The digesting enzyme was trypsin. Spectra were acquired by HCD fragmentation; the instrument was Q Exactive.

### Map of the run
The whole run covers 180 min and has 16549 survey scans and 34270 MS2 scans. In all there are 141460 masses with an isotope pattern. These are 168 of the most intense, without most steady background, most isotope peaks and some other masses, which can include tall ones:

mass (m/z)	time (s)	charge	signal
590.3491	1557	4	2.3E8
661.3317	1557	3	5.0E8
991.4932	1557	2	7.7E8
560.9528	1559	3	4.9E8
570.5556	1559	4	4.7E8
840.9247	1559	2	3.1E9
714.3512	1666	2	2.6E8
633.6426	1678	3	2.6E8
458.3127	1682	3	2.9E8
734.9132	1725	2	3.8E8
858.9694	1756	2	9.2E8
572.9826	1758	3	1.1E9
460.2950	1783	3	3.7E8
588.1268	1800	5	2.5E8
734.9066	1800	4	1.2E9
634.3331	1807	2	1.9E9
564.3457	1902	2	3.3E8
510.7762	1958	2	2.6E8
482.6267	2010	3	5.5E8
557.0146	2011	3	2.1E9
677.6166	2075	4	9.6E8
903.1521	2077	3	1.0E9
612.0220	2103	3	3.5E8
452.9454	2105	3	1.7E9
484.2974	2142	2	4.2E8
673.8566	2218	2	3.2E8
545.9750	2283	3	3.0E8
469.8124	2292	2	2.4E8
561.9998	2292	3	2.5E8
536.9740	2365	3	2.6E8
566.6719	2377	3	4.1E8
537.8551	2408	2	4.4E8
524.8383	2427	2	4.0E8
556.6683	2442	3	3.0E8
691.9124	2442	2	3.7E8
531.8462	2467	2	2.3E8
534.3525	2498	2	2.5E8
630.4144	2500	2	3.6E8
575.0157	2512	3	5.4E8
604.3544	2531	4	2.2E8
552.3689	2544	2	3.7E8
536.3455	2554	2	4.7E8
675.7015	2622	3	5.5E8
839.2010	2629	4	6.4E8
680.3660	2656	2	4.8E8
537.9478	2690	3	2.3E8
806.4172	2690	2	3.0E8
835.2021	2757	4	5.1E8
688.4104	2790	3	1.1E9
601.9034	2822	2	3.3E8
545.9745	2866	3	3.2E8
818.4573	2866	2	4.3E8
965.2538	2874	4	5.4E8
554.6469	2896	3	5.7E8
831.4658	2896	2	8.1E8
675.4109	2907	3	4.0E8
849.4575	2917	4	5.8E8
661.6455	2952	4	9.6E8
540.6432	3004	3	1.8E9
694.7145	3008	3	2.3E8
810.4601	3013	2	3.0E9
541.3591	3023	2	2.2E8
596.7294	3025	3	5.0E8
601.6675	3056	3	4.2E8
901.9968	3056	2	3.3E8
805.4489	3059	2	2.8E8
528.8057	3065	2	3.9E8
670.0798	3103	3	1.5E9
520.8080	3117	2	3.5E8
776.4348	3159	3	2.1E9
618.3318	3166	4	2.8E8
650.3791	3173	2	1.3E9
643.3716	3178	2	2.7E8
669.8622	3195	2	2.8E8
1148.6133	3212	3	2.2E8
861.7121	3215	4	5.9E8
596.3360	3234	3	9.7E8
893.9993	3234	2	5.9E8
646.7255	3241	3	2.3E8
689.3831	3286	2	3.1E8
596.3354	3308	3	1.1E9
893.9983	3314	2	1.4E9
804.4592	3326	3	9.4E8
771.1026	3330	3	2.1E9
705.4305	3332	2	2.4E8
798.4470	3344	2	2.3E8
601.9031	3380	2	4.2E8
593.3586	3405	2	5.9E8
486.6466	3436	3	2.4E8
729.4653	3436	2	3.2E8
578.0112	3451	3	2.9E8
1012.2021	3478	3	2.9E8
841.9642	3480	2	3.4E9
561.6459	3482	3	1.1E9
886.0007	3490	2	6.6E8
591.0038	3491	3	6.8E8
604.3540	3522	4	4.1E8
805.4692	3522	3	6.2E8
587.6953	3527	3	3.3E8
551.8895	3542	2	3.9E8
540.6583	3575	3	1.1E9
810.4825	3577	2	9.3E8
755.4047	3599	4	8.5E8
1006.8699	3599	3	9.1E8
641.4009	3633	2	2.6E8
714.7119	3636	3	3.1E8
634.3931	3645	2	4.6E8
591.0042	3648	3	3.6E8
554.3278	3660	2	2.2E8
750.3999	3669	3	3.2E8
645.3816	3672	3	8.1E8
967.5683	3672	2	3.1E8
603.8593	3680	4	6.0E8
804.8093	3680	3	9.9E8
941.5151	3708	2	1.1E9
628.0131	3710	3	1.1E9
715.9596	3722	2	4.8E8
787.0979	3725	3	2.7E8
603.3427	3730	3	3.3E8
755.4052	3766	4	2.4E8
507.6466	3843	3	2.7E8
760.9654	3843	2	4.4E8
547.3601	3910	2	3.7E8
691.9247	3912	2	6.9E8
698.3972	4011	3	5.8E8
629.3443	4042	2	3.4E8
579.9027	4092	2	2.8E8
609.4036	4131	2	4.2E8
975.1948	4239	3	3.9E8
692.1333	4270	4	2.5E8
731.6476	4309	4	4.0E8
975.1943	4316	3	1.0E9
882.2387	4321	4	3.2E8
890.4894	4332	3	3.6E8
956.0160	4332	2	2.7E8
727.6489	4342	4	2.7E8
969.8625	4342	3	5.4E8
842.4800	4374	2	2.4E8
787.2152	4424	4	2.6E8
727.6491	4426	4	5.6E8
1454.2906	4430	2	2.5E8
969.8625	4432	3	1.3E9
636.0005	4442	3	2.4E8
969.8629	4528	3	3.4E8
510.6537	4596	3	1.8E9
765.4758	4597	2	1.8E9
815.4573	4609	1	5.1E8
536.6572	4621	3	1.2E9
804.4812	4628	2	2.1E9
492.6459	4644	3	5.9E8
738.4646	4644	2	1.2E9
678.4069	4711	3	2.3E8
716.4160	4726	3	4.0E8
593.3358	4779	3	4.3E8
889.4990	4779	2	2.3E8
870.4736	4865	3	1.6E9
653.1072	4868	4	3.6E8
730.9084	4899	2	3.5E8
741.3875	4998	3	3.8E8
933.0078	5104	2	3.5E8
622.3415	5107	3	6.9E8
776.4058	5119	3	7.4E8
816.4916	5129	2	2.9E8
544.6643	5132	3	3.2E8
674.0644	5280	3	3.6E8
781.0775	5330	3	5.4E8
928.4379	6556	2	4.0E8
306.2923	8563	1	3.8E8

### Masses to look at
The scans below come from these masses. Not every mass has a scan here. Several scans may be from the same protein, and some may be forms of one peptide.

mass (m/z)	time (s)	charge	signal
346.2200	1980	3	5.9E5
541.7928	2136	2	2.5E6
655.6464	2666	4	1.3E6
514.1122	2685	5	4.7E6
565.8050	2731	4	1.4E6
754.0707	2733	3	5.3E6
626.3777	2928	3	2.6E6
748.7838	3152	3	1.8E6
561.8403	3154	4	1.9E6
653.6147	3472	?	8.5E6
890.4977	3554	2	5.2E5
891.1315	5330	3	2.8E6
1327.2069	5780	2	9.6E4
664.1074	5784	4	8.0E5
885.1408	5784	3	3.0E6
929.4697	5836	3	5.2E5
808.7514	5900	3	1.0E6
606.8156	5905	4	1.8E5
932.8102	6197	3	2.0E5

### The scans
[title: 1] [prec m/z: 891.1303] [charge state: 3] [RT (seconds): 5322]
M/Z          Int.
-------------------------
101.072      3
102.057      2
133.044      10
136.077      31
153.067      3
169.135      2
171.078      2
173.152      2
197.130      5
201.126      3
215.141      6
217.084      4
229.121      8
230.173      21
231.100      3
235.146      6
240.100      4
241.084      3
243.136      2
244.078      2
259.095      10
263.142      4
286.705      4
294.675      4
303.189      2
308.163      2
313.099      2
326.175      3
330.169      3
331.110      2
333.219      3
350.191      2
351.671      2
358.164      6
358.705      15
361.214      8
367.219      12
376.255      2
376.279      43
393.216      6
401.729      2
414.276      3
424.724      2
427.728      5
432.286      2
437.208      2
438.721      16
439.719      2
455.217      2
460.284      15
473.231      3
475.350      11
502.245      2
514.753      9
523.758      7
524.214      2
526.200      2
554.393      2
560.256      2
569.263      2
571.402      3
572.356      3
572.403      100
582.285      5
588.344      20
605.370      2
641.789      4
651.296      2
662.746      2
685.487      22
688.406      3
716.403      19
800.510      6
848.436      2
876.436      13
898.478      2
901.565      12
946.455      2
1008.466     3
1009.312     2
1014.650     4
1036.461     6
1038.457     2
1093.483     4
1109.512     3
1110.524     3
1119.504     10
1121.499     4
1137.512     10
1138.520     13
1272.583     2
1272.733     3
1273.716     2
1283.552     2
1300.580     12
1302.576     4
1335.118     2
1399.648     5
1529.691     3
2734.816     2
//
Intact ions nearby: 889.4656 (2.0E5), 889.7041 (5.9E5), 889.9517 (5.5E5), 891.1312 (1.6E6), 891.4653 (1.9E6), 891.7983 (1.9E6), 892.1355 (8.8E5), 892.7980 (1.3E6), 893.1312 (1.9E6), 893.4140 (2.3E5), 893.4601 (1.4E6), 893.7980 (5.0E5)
Peptide: [+229.1629]-MVQQC[+57.0215]C[+57.0215]TYVEEITDLPVK[+229.1629]
Estimated confidence: 0.99
Could also be: -
Source protein: 26S proteasome non-ATPase regulatory subunit 12 (Psmd12, Q9D8W5, Mus musculus)
Peaks accounted for:
376.279	y1+
475.350	y2+
572.403	y3+
286.705	y3++
685.487	y4+
800.510	y5+
901.565	y6+
1014.650	y7+
572.356	y8++
1272.733	y9+
898.478	y13++
361.214	b1+
460.284	b2+
588.344	b3+
716.403	b4+
876.436	b5+
1036.461	b6+
1137.512	b7+
1300.580	b8+
1399.648	b9+
554.393	y3-H2O+
1119.504	b7-H2O+
1283.552	b8-NH3+
333.219	a1+
432.286	a2+
688.406	a4+
848.436	a5+
1008.466	a6+
1272.583	a8+
169.135	internal PV-CO
197.130	internal PV
201.126	internal VE-CO
215.141	internal IT
217.084	internal TD
229.121	internal VE
231.100	internal EE-CO
235.146	internal YV-CO
241.084	internal EE-H2O
243.136	internal EI
259.095	internal EE
263.142	internal YV
326.175	internal DLP
330.169	internal ITD
358.164	internal VEE
473.231	internal EEIT
101.072	immonium Q
102.057	immonium E
133.044	immonium C(cam)
136.077	immonium Y
230.173	whole tag
1138.520	b7+ isotope

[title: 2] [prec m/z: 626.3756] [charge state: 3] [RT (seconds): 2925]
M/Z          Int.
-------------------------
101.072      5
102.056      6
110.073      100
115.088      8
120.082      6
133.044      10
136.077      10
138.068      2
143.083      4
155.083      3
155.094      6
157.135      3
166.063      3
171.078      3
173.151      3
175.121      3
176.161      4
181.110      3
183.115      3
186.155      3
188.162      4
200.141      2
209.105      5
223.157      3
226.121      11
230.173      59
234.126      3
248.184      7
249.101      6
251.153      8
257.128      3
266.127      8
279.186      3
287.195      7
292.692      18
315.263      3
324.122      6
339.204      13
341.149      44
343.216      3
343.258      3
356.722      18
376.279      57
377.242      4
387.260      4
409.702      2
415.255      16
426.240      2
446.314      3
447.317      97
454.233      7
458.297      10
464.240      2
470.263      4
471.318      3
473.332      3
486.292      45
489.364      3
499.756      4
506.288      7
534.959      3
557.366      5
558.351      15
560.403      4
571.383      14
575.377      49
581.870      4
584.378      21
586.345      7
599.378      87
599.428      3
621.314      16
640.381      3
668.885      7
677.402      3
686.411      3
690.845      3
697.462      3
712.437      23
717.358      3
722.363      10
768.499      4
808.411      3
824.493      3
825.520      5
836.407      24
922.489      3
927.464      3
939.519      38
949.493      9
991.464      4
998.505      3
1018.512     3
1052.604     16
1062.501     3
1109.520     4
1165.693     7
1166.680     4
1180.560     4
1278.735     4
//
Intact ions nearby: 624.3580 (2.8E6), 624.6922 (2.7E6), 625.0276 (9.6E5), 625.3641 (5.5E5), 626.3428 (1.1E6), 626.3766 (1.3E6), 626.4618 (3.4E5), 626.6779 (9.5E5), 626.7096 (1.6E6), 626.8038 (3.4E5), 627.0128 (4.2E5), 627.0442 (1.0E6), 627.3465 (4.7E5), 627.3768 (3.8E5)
Peptide: [+229.1629]-GQALPQDLLHQAK[+229.1629]
Estimated confidence: 0.99
Could also be: -
Source protein: Multifunctional protein CAD (Cad, B2RQC6, Mus musculus)
Peaks accounted for:
376.279	y1+
447.317	y2+
575.377	y3+
712.437	y4+
356.722	y4++
825.520	y5+
287.195	b1+
415.255	b2+
486.292	b3+
599.378	b4+
824.493	b6+
939.519	b7+
1052.604	b8+
1165.693	b9+
557.366	y3-H2O+
558.351	y3-NH3+
922.489	b7-NH3+
387.260	a2+
458.297	a3+
571.383	a4+
223.157	internal LH-CO
226.121	internal PQ
251.153	internal LH
266.127	internal HQ
339.204	internal LPQ
341.149	internal PQD
454.233	internal LPQD
470.263	internal QDLL
101.072	immonium Q
110.073	immonium H
230.173	whole tag

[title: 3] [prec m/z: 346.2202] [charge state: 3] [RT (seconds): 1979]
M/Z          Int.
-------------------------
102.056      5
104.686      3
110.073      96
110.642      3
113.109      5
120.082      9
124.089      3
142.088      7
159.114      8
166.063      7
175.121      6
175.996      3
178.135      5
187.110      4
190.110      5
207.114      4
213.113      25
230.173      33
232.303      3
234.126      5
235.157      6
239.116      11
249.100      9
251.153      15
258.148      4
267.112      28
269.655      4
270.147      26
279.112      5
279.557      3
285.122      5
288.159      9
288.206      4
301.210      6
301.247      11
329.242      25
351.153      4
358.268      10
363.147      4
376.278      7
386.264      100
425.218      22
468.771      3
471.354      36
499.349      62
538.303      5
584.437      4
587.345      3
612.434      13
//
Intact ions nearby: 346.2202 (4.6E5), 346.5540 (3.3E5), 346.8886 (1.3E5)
Peptide: no confident match

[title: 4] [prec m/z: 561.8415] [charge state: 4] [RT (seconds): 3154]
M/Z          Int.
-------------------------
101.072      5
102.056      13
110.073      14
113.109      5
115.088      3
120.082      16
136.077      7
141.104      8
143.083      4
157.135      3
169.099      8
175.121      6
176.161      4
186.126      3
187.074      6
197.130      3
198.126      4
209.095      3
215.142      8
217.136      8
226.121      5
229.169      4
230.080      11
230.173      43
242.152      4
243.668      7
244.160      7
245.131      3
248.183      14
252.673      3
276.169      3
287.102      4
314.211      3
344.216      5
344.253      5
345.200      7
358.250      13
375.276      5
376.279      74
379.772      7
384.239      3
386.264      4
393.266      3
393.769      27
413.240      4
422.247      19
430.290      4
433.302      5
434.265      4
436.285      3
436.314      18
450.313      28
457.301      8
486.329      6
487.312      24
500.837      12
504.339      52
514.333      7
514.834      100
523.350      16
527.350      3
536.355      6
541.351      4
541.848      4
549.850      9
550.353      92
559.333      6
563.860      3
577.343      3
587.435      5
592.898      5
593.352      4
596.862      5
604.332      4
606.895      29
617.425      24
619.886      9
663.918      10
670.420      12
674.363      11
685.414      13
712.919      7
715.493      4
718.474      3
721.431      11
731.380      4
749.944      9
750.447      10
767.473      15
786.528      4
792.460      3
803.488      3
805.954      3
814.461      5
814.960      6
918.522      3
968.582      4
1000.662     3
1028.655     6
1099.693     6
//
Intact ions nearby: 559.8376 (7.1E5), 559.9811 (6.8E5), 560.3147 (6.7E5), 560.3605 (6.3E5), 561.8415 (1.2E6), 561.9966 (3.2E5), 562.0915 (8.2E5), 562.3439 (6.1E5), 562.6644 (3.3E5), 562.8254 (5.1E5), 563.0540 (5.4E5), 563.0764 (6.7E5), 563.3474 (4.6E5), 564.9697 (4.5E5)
Peptide: [+229.1629]-K[+229.1629]GAAIEALNDGELQK[+229.1629]
Estimated confidence: 0.99
Could also be: -
Source protein: Hsc70-interacting protein (St13, Q99L47, Mus musculus)
Peaks accounted for:
376.279	y1+
504.339	y2+
252.673	y2++
617.425	y3+
803.488	y5+
918.522	y6+
587.435	b1+
715.493	b3+
358.250	b3++
786.528	b4+
393.769	b4++
450.313	b5++
1028.655	b6+
514.834	b6++
1099.693	b7+
550.353	b7++
606.895	b8++
663.918	b9++
721.431	b10++
749.944	b11++
814.461	b12++
486.329	y2-H2O+
487.312	y2-NH3+
244.160	y2-NH3++
541.351	b7-H2O++
712.919	b10-NH3++
805.954	b12-NH3++
1000.662	a6+
115.088	internal AA-CO
143.083	internal AA
187.074	internal GE
230.080	internal ND
242.152	internal LQ
287.102	internal NDG
101.072	immonium Q
102.056	immonium E
230.173	whole tag
541.848	b7-H2O++ isotope
750.447	b11++ isotope
814.960	b12++ isotope

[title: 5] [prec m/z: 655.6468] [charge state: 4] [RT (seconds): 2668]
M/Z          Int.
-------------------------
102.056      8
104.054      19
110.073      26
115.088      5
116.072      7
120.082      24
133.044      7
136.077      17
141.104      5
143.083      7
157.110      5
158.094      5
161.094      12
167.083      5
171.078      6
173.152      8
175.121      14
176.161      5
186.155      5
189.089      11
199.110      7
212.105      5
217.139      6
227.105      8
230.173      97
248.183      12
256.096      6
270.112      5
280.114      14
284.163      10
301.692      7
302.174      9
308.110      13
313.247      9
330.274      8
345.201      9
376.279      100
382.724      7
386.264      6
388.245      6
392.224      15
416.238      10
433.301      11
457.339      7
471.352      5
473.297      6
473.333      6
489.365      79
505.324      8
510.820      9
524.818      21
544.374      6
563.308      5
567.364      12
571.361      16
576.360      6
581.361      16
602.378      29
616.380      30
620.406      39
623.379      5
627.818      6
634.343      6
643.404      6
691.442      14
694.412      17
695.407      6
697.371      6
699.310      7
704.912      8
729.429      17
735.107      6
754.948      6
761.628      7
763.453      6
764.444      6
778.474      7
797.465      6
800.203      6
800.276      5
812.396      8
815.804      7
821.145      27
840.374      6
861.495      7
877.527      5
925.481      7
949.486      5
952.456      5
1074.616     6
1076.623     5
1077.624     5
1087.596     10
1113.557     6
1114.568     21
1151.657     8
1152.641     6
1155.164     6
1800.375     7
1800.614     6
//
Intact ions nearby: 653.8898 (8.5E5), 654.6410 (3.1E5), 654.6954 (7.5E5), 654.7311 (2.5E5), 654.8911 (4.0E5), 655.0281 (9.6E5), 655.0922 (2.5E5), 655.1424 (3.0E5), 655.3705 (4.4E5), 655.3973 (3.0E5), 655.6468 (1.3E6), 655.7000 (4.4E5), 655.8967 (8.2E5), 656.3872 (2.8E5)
Peptide: [+229.1629]-DAFAGK[+229.1629]LPEPSK[+229.1629]NAEK[+229.1629] selected as M+1
Estimated confidence: 0.99
Could also be: -
Source protein: Kelch-like protein 41 (Klhl41, A2AUC9, Mus musculus)
Peaks accounted for:
376.279	y1+
505.324	y2+
576.360	y3+
616.380	y7++
729.429	y9++
643.404	y11+++
735.107	y14+++
345.201	b1+
416.238	b2+
563.308	b3+
634.343	b4+
524.818	b6++
581.361	b7++
694.412	b9++
388.245	a2+
102.056	immonium E
120.082	immonium F
230.173	whole tag

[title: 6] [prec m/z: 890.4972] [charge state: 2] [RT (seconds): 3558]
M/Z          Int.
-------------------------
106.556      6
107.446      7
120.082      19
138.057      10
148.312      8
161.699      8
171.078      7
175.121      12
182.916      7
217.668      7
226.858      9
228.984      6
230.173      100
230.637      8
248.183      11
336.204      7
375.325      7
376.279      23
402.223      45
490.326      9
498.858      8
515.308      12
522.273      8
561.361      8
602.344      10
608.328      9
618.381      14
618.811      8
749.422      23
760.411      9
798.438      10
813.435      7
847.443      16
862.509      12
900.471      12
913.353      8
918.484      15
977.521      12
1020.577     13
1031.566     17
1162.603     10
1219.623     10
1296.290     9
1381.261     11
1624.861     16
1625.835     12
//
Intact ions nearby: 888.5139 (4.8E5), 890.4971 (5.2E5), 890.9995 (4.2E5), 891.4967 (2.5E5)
Peptide: [+229.1629]-GDLSSASAIMGNAK[+229.1629]
Estimated confidence: 0.99
Could also be: -
Source protein: Beta-globin (Hbb-bs, A8DUK4, Mus musculus)
Peaks accounted for:
376.279	y1+
561.361	y3+
618.381	y4+
749.422	y5+
862.509	y6+
1020.577	y8+
402.223	b2+
515.308	b3+
602.344	b4+
760.411	b6+
847.443	b7+
918.484	b8+
1031.566	b9+
1162.603	b10+
1219.623	b11+
900.471	b8-H2O+
230.173	whole tag

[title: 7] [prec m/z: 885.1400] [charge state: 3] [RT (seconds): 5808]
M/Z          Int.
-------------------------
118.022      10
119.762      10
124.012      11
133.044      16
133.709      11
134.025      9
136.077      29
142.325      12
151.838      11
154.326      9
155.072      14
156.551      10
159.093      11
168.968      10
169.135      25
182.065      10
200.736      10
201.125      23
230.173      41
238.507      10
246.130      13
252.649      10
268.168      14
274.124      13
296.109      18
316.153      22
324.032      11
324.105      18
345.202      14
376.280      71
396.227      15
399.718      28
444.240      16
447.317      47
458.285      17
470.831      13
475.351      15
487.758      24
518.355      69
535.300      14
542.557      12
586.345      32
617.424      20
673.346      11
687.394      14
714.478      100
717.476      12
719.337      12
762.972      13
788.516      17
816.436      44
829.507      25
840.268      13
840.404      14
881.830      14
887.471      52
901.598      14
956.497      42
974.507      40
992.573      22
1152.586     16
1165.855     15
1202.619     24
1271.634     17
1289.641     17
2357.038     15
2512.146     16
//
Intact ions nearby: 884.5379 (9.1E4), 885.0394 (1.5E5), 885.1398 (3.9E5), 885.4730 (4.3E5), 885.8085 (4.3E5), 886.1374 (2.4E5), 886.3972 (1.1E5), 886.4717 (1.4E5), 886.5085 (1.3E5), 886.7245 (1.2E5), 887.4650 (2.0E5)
Peptide: [+229.1629]-DLQTEASLDSVLC[+57.0215]YDPVAAK[+229.1629]
Estimated confidence: 0.99
Could also be: -
Source protein: Kelch-like protein 41 (Klhl41, A2AUC9, Mus musculus)
Peaks accounted for:
376.280	y1+
447.317	y2+
518.355	y3+
617.424	y4+
714.478	y5+
829.507	y6+
992.573	y7+
345.202	b1+
458.285	b2+
586.345	b3+
687.394	b4+
816.436	b5+
887.471	b6+
974.507	b7+
1202.619	b9+
956.497	b7-H2O+
1271.634	b10-H2O+
201.125	internal SL
246.130	internal LC[+57.0215]-CO
268.168	internal PVA
274.124	internal LC[+57.0215]
296.109	internal C[+57.0215]Y-CO
316.153	internal SLD
324.105	internal C[+57.0215]Y
133.044	immonium C(cam)
136.077	immonium Y
230.173	whole tag

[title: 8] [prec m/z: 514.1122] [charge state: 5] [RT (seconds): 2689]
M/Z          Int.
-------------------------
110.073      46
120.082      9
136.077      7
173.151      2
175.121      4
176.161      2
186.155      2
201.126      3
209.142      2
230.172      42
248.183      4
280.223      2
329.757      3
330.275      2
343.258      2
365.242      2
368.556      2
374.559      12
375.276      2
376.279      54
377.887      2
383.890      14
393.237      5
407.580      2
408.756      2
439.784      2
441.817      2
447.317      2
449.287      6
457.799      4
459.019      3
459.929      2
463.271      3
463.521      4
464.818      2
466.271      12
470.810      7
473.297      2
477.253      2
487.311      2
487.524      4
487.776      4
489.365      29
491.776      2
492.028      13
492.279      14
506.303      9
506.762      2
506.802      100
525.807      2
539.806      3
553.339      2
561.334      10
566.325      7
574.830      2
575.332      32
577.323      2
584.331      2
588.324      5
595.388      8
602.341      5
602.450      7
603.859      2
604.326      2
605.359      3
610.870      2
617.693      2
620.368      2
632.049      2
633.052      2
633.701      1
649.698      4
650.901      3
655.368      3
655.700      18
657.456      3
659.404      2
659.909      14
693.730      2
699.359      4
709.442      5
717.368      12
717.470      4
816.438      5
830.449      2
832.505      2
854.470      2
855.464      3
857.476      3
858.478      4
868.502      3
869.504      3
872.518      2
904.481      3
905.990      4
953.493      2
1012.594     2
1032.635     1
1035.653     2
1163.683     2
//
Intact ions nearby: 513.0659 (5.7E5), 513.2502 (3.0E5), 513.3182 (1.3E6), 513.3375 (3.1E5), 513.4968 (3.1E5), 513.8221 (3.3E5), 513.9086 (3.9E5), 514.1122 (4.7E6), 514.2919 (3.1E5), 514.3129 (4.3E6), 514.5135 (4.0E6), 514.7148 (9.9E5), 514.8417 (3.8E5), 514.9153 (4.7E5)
Peptide: [+229.1629]-YFK[+229.1629]DHVEK[+229.1629]DDIIK[+229.1629]
Estimated confidence: 0.99
Could also be: -
Source protein: Kelch-like protein 41 (Klhl41, A2AUC9, Mus musculus)
Peaks accounted for:
376.279	y1+
489.365	y2+
602.450	y3+
832.505	y5+
595.388	y6++
659.909	y7++
709.442	y8++
473.297	y8+++
393.237	b1+
449.287	b3++
1012.594	b4+
506.802	b4++
575.332	b5++
383.890	b5+++
459.929	b7+++
655.700	b10+++
650.901	y7-H2O++
566.325	b5-H2O++
365.242	a1+
487.311	internal EK[+229.1629]
584.331	internal EK[+229.1629]D-H2O
588.324	internal K[+229.1629]DD
602.341	internal EK[+229.1629]D
620.368	internal FK[+229.1629]D
717.368	internal EK[+229.1629]DD
110.073	immonium H
120.082	immonium F
136.077	immonium Y
230.172	whole tag

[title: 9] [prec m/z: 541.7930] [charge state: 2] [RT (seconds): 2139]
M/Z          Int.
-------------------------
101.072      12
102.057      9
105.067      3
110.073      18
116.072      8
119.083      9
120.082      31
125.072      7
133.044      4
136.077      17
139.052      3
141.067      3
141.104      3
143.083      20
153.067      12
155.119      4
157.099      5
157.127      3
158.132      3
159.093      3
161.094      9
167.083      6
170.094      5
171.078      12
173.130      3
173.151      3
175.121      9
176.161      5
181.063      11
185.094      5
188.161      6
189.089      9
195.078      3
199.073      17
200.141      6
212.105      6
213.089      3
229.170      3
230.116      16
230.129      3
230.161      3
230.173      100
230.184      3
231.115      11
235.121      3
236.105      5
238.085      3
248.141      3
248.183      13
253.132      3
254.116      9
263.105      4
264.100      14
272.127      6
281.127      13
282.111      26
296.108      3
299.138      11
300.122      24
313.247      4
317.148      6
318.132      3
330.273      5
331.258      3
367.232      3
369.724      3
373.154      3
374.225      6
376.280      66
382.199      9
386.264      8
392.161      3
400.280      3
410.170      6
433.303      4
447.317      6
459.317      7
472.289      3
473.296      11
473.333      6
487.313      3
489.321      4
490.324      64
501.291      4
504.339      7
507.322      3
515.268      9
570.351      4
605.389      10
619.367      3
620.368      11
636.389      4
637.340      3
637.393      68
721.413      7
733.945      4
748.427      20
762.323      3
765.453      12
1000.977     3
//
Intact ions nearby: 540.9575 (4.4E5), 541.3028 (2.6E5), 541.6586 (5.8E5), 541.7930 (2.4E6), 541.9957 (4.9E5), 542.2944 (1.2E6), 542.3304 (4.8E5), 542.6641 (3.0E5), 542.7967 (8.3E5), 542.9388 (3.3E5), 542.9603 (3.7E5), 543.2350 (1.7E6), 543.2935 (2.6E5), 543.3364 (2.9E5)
Peptide: [+42.0106]-SSTQFNK[+229.1629]
Estimated confidence: 0.95
Could also be: -
Source protein: Calponin-2 (Cnn2, Q08093, Mus musculus)
Peaks accounted for:
376.280	y1+
490.324	y2+
637.393	y3+
765.453	y4+
318.132	b3+
473.296	y2-NH3+
620.368	y3-NH3+
748.427	y4-NH3+
199.073	b2-H2O+
300.122	b3-H2O+
102.057	a1+
189.089	a2+
299.138	internal STQ-H2O
317.148	internal STQ
101.072	immonium Q
120.082	immonium F
230.173	whole tag

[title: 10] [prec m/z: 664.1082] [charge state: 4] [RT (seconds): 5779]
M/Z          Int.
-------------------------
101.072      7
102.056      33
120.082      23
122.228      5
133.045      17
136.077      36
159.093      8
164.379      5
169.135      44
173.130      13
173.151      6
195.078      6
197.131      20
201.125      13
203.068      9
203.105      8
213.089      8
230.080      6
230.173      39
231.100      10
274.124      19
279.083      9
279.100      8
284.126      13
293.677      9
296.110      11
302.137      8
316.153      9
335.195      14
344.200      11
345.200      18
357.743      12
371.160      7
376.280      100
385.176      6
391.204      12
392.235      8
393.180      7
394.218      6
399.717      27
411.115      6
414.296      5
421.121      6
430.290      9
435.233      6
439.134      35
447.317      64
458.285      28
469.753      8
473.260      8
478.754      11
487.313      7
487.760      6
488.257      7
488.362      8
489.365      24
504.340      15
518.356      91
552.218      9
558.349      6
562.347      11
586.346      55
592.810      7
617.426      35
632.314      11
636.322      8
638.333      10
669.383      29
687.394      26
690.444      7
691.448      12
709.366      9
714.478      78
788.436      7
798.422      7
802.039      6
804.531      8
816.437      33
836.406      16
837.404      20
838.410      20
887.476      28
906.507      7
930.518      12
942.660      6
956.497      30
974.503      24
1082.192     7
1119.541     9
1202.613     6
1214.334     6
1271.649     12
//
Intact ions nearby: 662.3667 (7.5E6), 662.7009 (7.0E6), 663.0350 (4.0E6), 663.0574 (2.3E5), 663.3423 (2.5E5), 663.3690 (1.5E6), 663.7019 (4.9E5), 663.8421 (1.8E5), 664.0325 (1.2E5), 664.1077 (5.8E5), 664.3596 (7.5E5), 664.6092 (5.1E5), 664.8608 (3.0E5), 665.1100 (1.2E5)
Same neutral mass as scan 7, in a different charge state and at about the same time. The peaks in common include that scan's b6+, b7+, b9+, y1+, y2+, y3+, y4+ and y5+.
Peptide: [+229.1629]-DLQTEASLDSVLC[+57.0215]YDPVAAK[+229.1629]
Estimated confidence: 0.99
Could also be: -
Source protein: Kelch-like protein 41 (Klhl41, A2AUC9, Mus musculus)
Peaks accounted for:
376.280	y1+
447.317	y2+
518.356	y3+
617.426	y4+
714.478	y5+
357.743	y5++
345.200	b1+
458.285	b2+
586.346	b3+
687.394	b4+
816.437	b5+
887.476	b6+
974.503	b7+
1202.613	b9+
669.383	b4-H2O+
798.422	b5-H2O+
956.497	b7-H2O+
1271.649	b10-H2O+
430.290	a2+
558.349	a3+
169.135	internal PV-CO
173.130	internal SL-CO
197.131	internal PV
201.125	internal SL
203.068	internal DS
203.105	internal TE-CO
213.089	internal DP
231.100	internal TE
274.124	internal LC[+57.0215]
279.100	internal YD
284.126	internal TEA-H2O
302.137	internal TEA
316.153	internal SLD
439.134	internal C[+57.0215]YD
552.218	internal LC[+57.0215]YD
101.072	immonium Q
102.056	immonium E
133.045	immonium C(cam)
136.077	immonium Y
230.173	whole tag

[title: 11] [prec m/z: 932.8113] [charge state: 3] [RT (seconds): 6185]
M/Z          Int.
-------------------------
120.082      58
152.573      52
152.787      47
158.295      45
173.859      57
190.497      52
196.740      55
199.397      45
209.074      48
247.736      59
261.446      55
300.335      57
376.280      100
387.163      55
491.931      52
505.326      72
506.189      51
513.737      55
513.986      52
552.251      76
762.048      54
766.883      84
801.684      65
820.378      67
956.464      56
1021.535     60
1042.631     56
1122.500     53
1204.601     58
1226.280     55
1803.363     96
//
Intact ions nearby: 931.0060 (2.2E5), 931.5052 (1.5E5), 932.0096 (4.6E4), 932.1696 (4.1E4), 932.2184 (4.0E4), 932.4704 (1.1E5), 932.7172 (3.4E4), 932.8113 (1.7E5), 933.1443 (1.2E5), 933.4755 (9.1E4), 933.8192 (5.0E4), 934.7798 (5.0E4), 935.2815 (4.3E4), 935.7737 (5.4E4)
Peptide: not identified

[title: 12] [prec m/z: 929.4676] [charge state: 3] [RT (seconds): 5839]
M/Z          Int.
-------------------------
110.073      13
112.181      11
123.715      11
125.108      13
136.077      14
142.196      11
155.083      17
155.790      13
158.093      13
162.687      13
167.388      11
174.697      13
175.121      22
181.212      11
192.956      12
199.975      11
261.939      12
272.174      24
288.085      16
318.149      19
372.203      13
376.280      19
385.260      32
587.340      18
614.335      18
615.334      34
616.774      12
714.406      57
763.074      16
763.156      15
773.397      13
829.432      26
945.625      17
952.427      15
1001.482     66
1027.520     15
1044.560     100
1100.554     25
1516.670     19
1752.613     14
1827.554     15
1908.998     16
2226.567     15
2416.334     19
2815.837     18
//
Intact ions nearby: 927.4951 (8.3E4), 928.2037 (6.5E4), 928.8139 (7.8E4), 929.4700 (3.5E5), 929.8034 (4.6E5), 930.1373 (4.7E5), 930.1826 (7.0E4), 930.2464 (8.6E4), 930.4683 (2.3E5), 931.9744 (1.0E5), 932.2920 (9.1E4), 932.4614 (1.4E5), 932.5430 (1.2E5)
Peptide: [+229.1629]-AGAGEVN[+0.9840]GDVGDEDLLPGYLNDIPR
Estimated confidence: 0.90
Could also be: -
Source protein: Kelch-like protein 41 (Klhl41, A2AUC9, Mus musculus)
Peaks accounted for:
175.121	y1+
272.174	y2+
385.260	y3+
614.335	y5+
1044.560	y9+
615.334	b5+
714.406	b6+
829.432	b7+
1001.482	b9+
1100.554	b10+
1516.670	b14+
158.093	y1-NH3+
1027.520	y9-NH3+
587.340	a5+
155.083	internal PG
288.085	internal N[+0.9840]GD
318.149	internal PGY
136.077	immonium Y

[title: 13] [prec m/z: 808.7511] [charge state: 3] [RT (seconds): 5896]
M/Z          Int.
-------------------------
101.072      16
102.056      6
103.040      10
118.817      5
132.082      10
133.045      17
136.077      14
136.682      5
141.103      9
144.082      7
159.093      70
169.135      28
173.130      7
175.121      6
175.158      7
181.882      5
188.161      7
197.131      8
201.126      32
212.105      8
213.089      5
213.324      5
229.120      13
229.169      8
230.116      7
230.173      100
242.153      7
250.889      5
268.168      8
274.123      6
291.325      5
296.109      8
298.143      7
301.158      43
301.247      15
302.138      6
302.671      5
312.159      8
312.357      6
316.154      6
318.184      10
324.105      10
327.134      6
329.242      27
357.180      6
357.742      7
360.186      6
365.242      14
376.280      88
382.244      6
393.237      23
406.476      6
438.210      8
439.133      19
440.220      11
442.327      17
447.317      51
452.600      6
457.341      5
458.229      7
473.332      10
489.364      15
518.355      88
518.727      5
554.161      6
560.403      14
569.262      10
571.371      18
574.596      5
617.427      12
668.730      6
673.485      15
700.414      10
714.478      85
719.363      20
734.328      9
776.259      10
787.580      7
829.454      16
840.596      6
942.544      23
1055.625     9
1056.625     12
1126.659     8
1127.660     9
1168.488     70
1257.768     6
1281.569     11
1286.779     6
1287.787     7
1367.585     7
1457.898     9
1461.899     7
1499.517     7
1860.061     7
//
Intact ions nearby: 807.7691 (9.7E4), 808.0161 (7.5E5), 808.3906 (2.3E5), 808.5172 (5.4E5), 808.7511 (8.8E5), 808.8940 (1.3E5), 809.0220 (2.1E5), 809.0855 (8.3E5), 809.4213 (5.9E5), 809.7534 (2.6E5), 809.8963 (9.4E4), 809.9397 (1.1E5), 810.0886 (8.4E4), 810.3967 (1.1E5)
Compared with scan 7, this peptide measures about 229.17 Da lighter. Recurring here: scan 7's y1+, y2+, y3+, y4+ and y5+. Shifted by that mass: scan 7's b2+ to 229.120, b3+ to 357.180, b4+ to 458.229.
Peptide: DLQTEASLDSVLC[+57.0215]YDPVAAK[+229.1629]
Estimated confidence: 0.90
Could also be: -
Source protein: Kelch-like protein 41 (Klhl41, A2AUC9, Mus musculus)
Peaks accounted for:
376.280	y1+
447.317	y2+
518.355	y3+
617.427	y4+
714.478	y5+
357.742	y5++
229.120	b2+
357.180	b3+
458.229	b4+
440.220	b4-H2O+
569.262	b5-H2O+
201.126	a2+
242.153	internal VAA
268.168	internal PVA
298.143	internal SLD-H2O
302.138	internal TEA
312.159	internal DPV
316.154	internal SLD
439.133	internal C[+57.0215]YD
101.072	immonium Q
102.056	immonium E
133.045	immonium C(cam)
136.077	immonium Y
230.173	whole tag

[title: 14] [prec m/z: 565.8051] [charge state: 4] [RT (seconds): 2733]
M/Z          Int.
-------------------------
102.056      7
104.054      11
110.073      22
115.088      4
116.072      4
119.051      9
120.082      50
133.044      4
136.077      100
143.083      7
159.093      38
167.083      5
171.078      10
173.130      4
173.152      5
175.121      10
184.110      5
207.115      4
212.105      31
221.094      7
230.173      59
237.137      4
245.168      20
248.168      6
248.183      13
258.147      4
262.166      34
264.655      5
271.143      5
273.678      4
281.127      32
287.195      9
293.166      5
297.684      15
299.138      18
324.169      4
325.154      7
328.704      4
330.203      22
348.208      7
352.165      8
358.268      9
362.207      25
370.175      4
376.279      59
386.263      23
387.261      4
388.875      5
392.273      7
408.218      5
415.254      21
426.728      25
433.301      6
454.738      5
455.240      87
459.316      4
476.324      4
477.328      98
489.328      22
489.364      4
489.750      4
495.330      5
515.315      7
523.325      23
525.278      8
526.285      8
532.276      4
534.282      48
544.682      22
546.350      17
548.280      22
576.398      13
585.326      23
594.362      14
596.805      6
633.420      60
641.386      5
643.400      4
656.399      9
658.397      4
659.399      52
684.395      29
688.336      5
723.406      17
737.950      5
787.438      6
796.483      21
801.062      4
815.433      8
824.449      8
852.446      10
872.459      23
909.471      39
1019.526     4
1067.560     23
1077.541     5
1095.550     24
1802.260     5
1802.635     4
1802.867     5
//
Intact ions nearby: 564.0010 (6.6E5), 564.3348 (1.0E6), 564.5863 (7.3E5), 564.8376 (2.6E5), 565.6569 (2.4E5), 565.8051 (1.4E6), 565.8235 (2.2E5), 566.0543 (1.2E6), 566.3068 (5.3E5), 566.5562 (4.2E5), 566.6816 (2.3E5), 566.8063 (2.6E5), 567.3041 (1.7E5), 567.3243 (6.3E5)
Peptide: [+229.1629]-GVHAEEGWPNSAYGVTK[+229.1629]
Estimated confidence: 0.99
Could also be: -
Source protein: Carbonyl reductase [NADPH] 1 (Cbr1, P48758, Mus musculus)
Peaks accounted for:
376.279	y1+
477.328	y2+
576.398	y3+
633.420	y4+
796.483	y5+
287.195	b1+
386.263	b2+
523.325	b3+
262.166	b3++
594.362	b4+
297.684	b4++
723.406	b5+
362.207	b5++
852.446	b6+
426.728	b6++
909.471	b7+
455.240	b7++
1095.550	b8+
548.280	b8++
596.805	b9++
459.316	y2-H2O+
526.285	y8-NH3++
1077.541	b8-H2O+
688.336	b11-H2O++
358.268	a2+
495.330	a3+
824.449	a6+
1067.560	a8+
184.110	internal PN-CO
212.105	internal PN
221.094	internal YG
237.137	internal VH
258.147	internal GVT
281.127	internal PNS-H2O
299.138	internal PNS
370.175	internal PNSA
102.056	immonium E
110.073	immonium H
136.077	immonium Y
159.093	immonium W
230.173	whole tag

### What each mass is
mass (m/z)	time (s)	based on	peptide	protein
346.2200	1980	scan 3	unassigned	-
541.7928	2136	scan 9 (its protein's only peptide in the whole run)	[+42.0106]-SSTQFNK[+229.1629]	Cnn2 (rests on one peptide)
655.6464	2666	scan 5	[+229.1629]-DAFAGK[+229.1629]LPEPSK[+229.1629]NAEK[+229.1629] selected as M+1	Klhl41
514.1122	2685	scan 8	[+229.1629]-YFK[+229.1629]DHVEK[+229.1629]DDIIK[+229.1629]	Klhl41
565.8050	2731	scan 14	[+229.1629]-GVHAEEGWPNSAYGVTK[+229.1629]	Cbr1
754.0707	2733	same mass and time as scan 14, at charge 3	[+229.1629]-GVHAEEGWPNSAYGVTK[+229.1629]	Cbr1
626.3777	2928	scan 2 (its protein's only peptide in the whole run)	[+229.1629]-GQALPQDLLHQAK[+229.1629]	Cad (rests on one peptide)
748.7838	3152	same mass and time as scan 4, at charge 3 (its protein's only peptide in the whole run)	[+229.1629]-K[+229.1629]GAAIEALNDGELQK[+229.1629]	St13 (rests on one peptide)
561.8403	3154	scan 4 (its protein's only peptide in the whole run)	[+229.1629]-K[+229.1629]GAAIEALNDGELQK[+229.1629]	St13 (rests on one peptide)
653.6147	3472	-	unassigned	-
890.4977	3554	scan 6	[+229.1629]-GDLSSASAIMGNAK[+229.1629]	Hbb-bs
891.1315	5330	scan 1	[+229.1629]-MVQQC[+57.0215]C[+57.0215]TYVEEITDLPVK[+229.1629]	Psmd12
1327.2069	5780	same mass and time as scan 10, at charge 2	[+229.1629]-DLQTEASLDSVLC[+57.0215]YDPVAAK[+229.1629]	Klhl41
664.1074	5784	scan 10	[+229.1629]-DLQTEASLDSVLC[+57.0215]YDPVAAK[+229.1629]	Klhl41
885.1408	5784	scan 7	[+229.1629]-DLQTEASLDSVLC[+57.0215]YDPVAAK[+229.1629]	Klhl41
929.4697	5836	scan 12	[+229.1629]-AGAGEVN[+0.9840]GDVGDEDLLPGYLNDIPR	Klhl41
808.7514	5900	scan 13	DLQTEASLDSVLC[+57.0215]YDPVAAK[+229.1629]	Klhl41
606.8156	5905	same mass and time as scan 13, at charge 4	DLQTEASLDSVLC[+57.0215]YDPVAAK[+229.1629]	Klhl41
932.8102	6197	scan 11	unassigned	-

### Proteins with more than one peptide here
- Scans 5, 7, 8, 10, 12 and 13: 4 peptides of Kelch-like protein 41 (Klhl41, A2AUC9, Mus musculus). These scans cover residues 231-243, 257-297 and 407-426 of its 606 residues.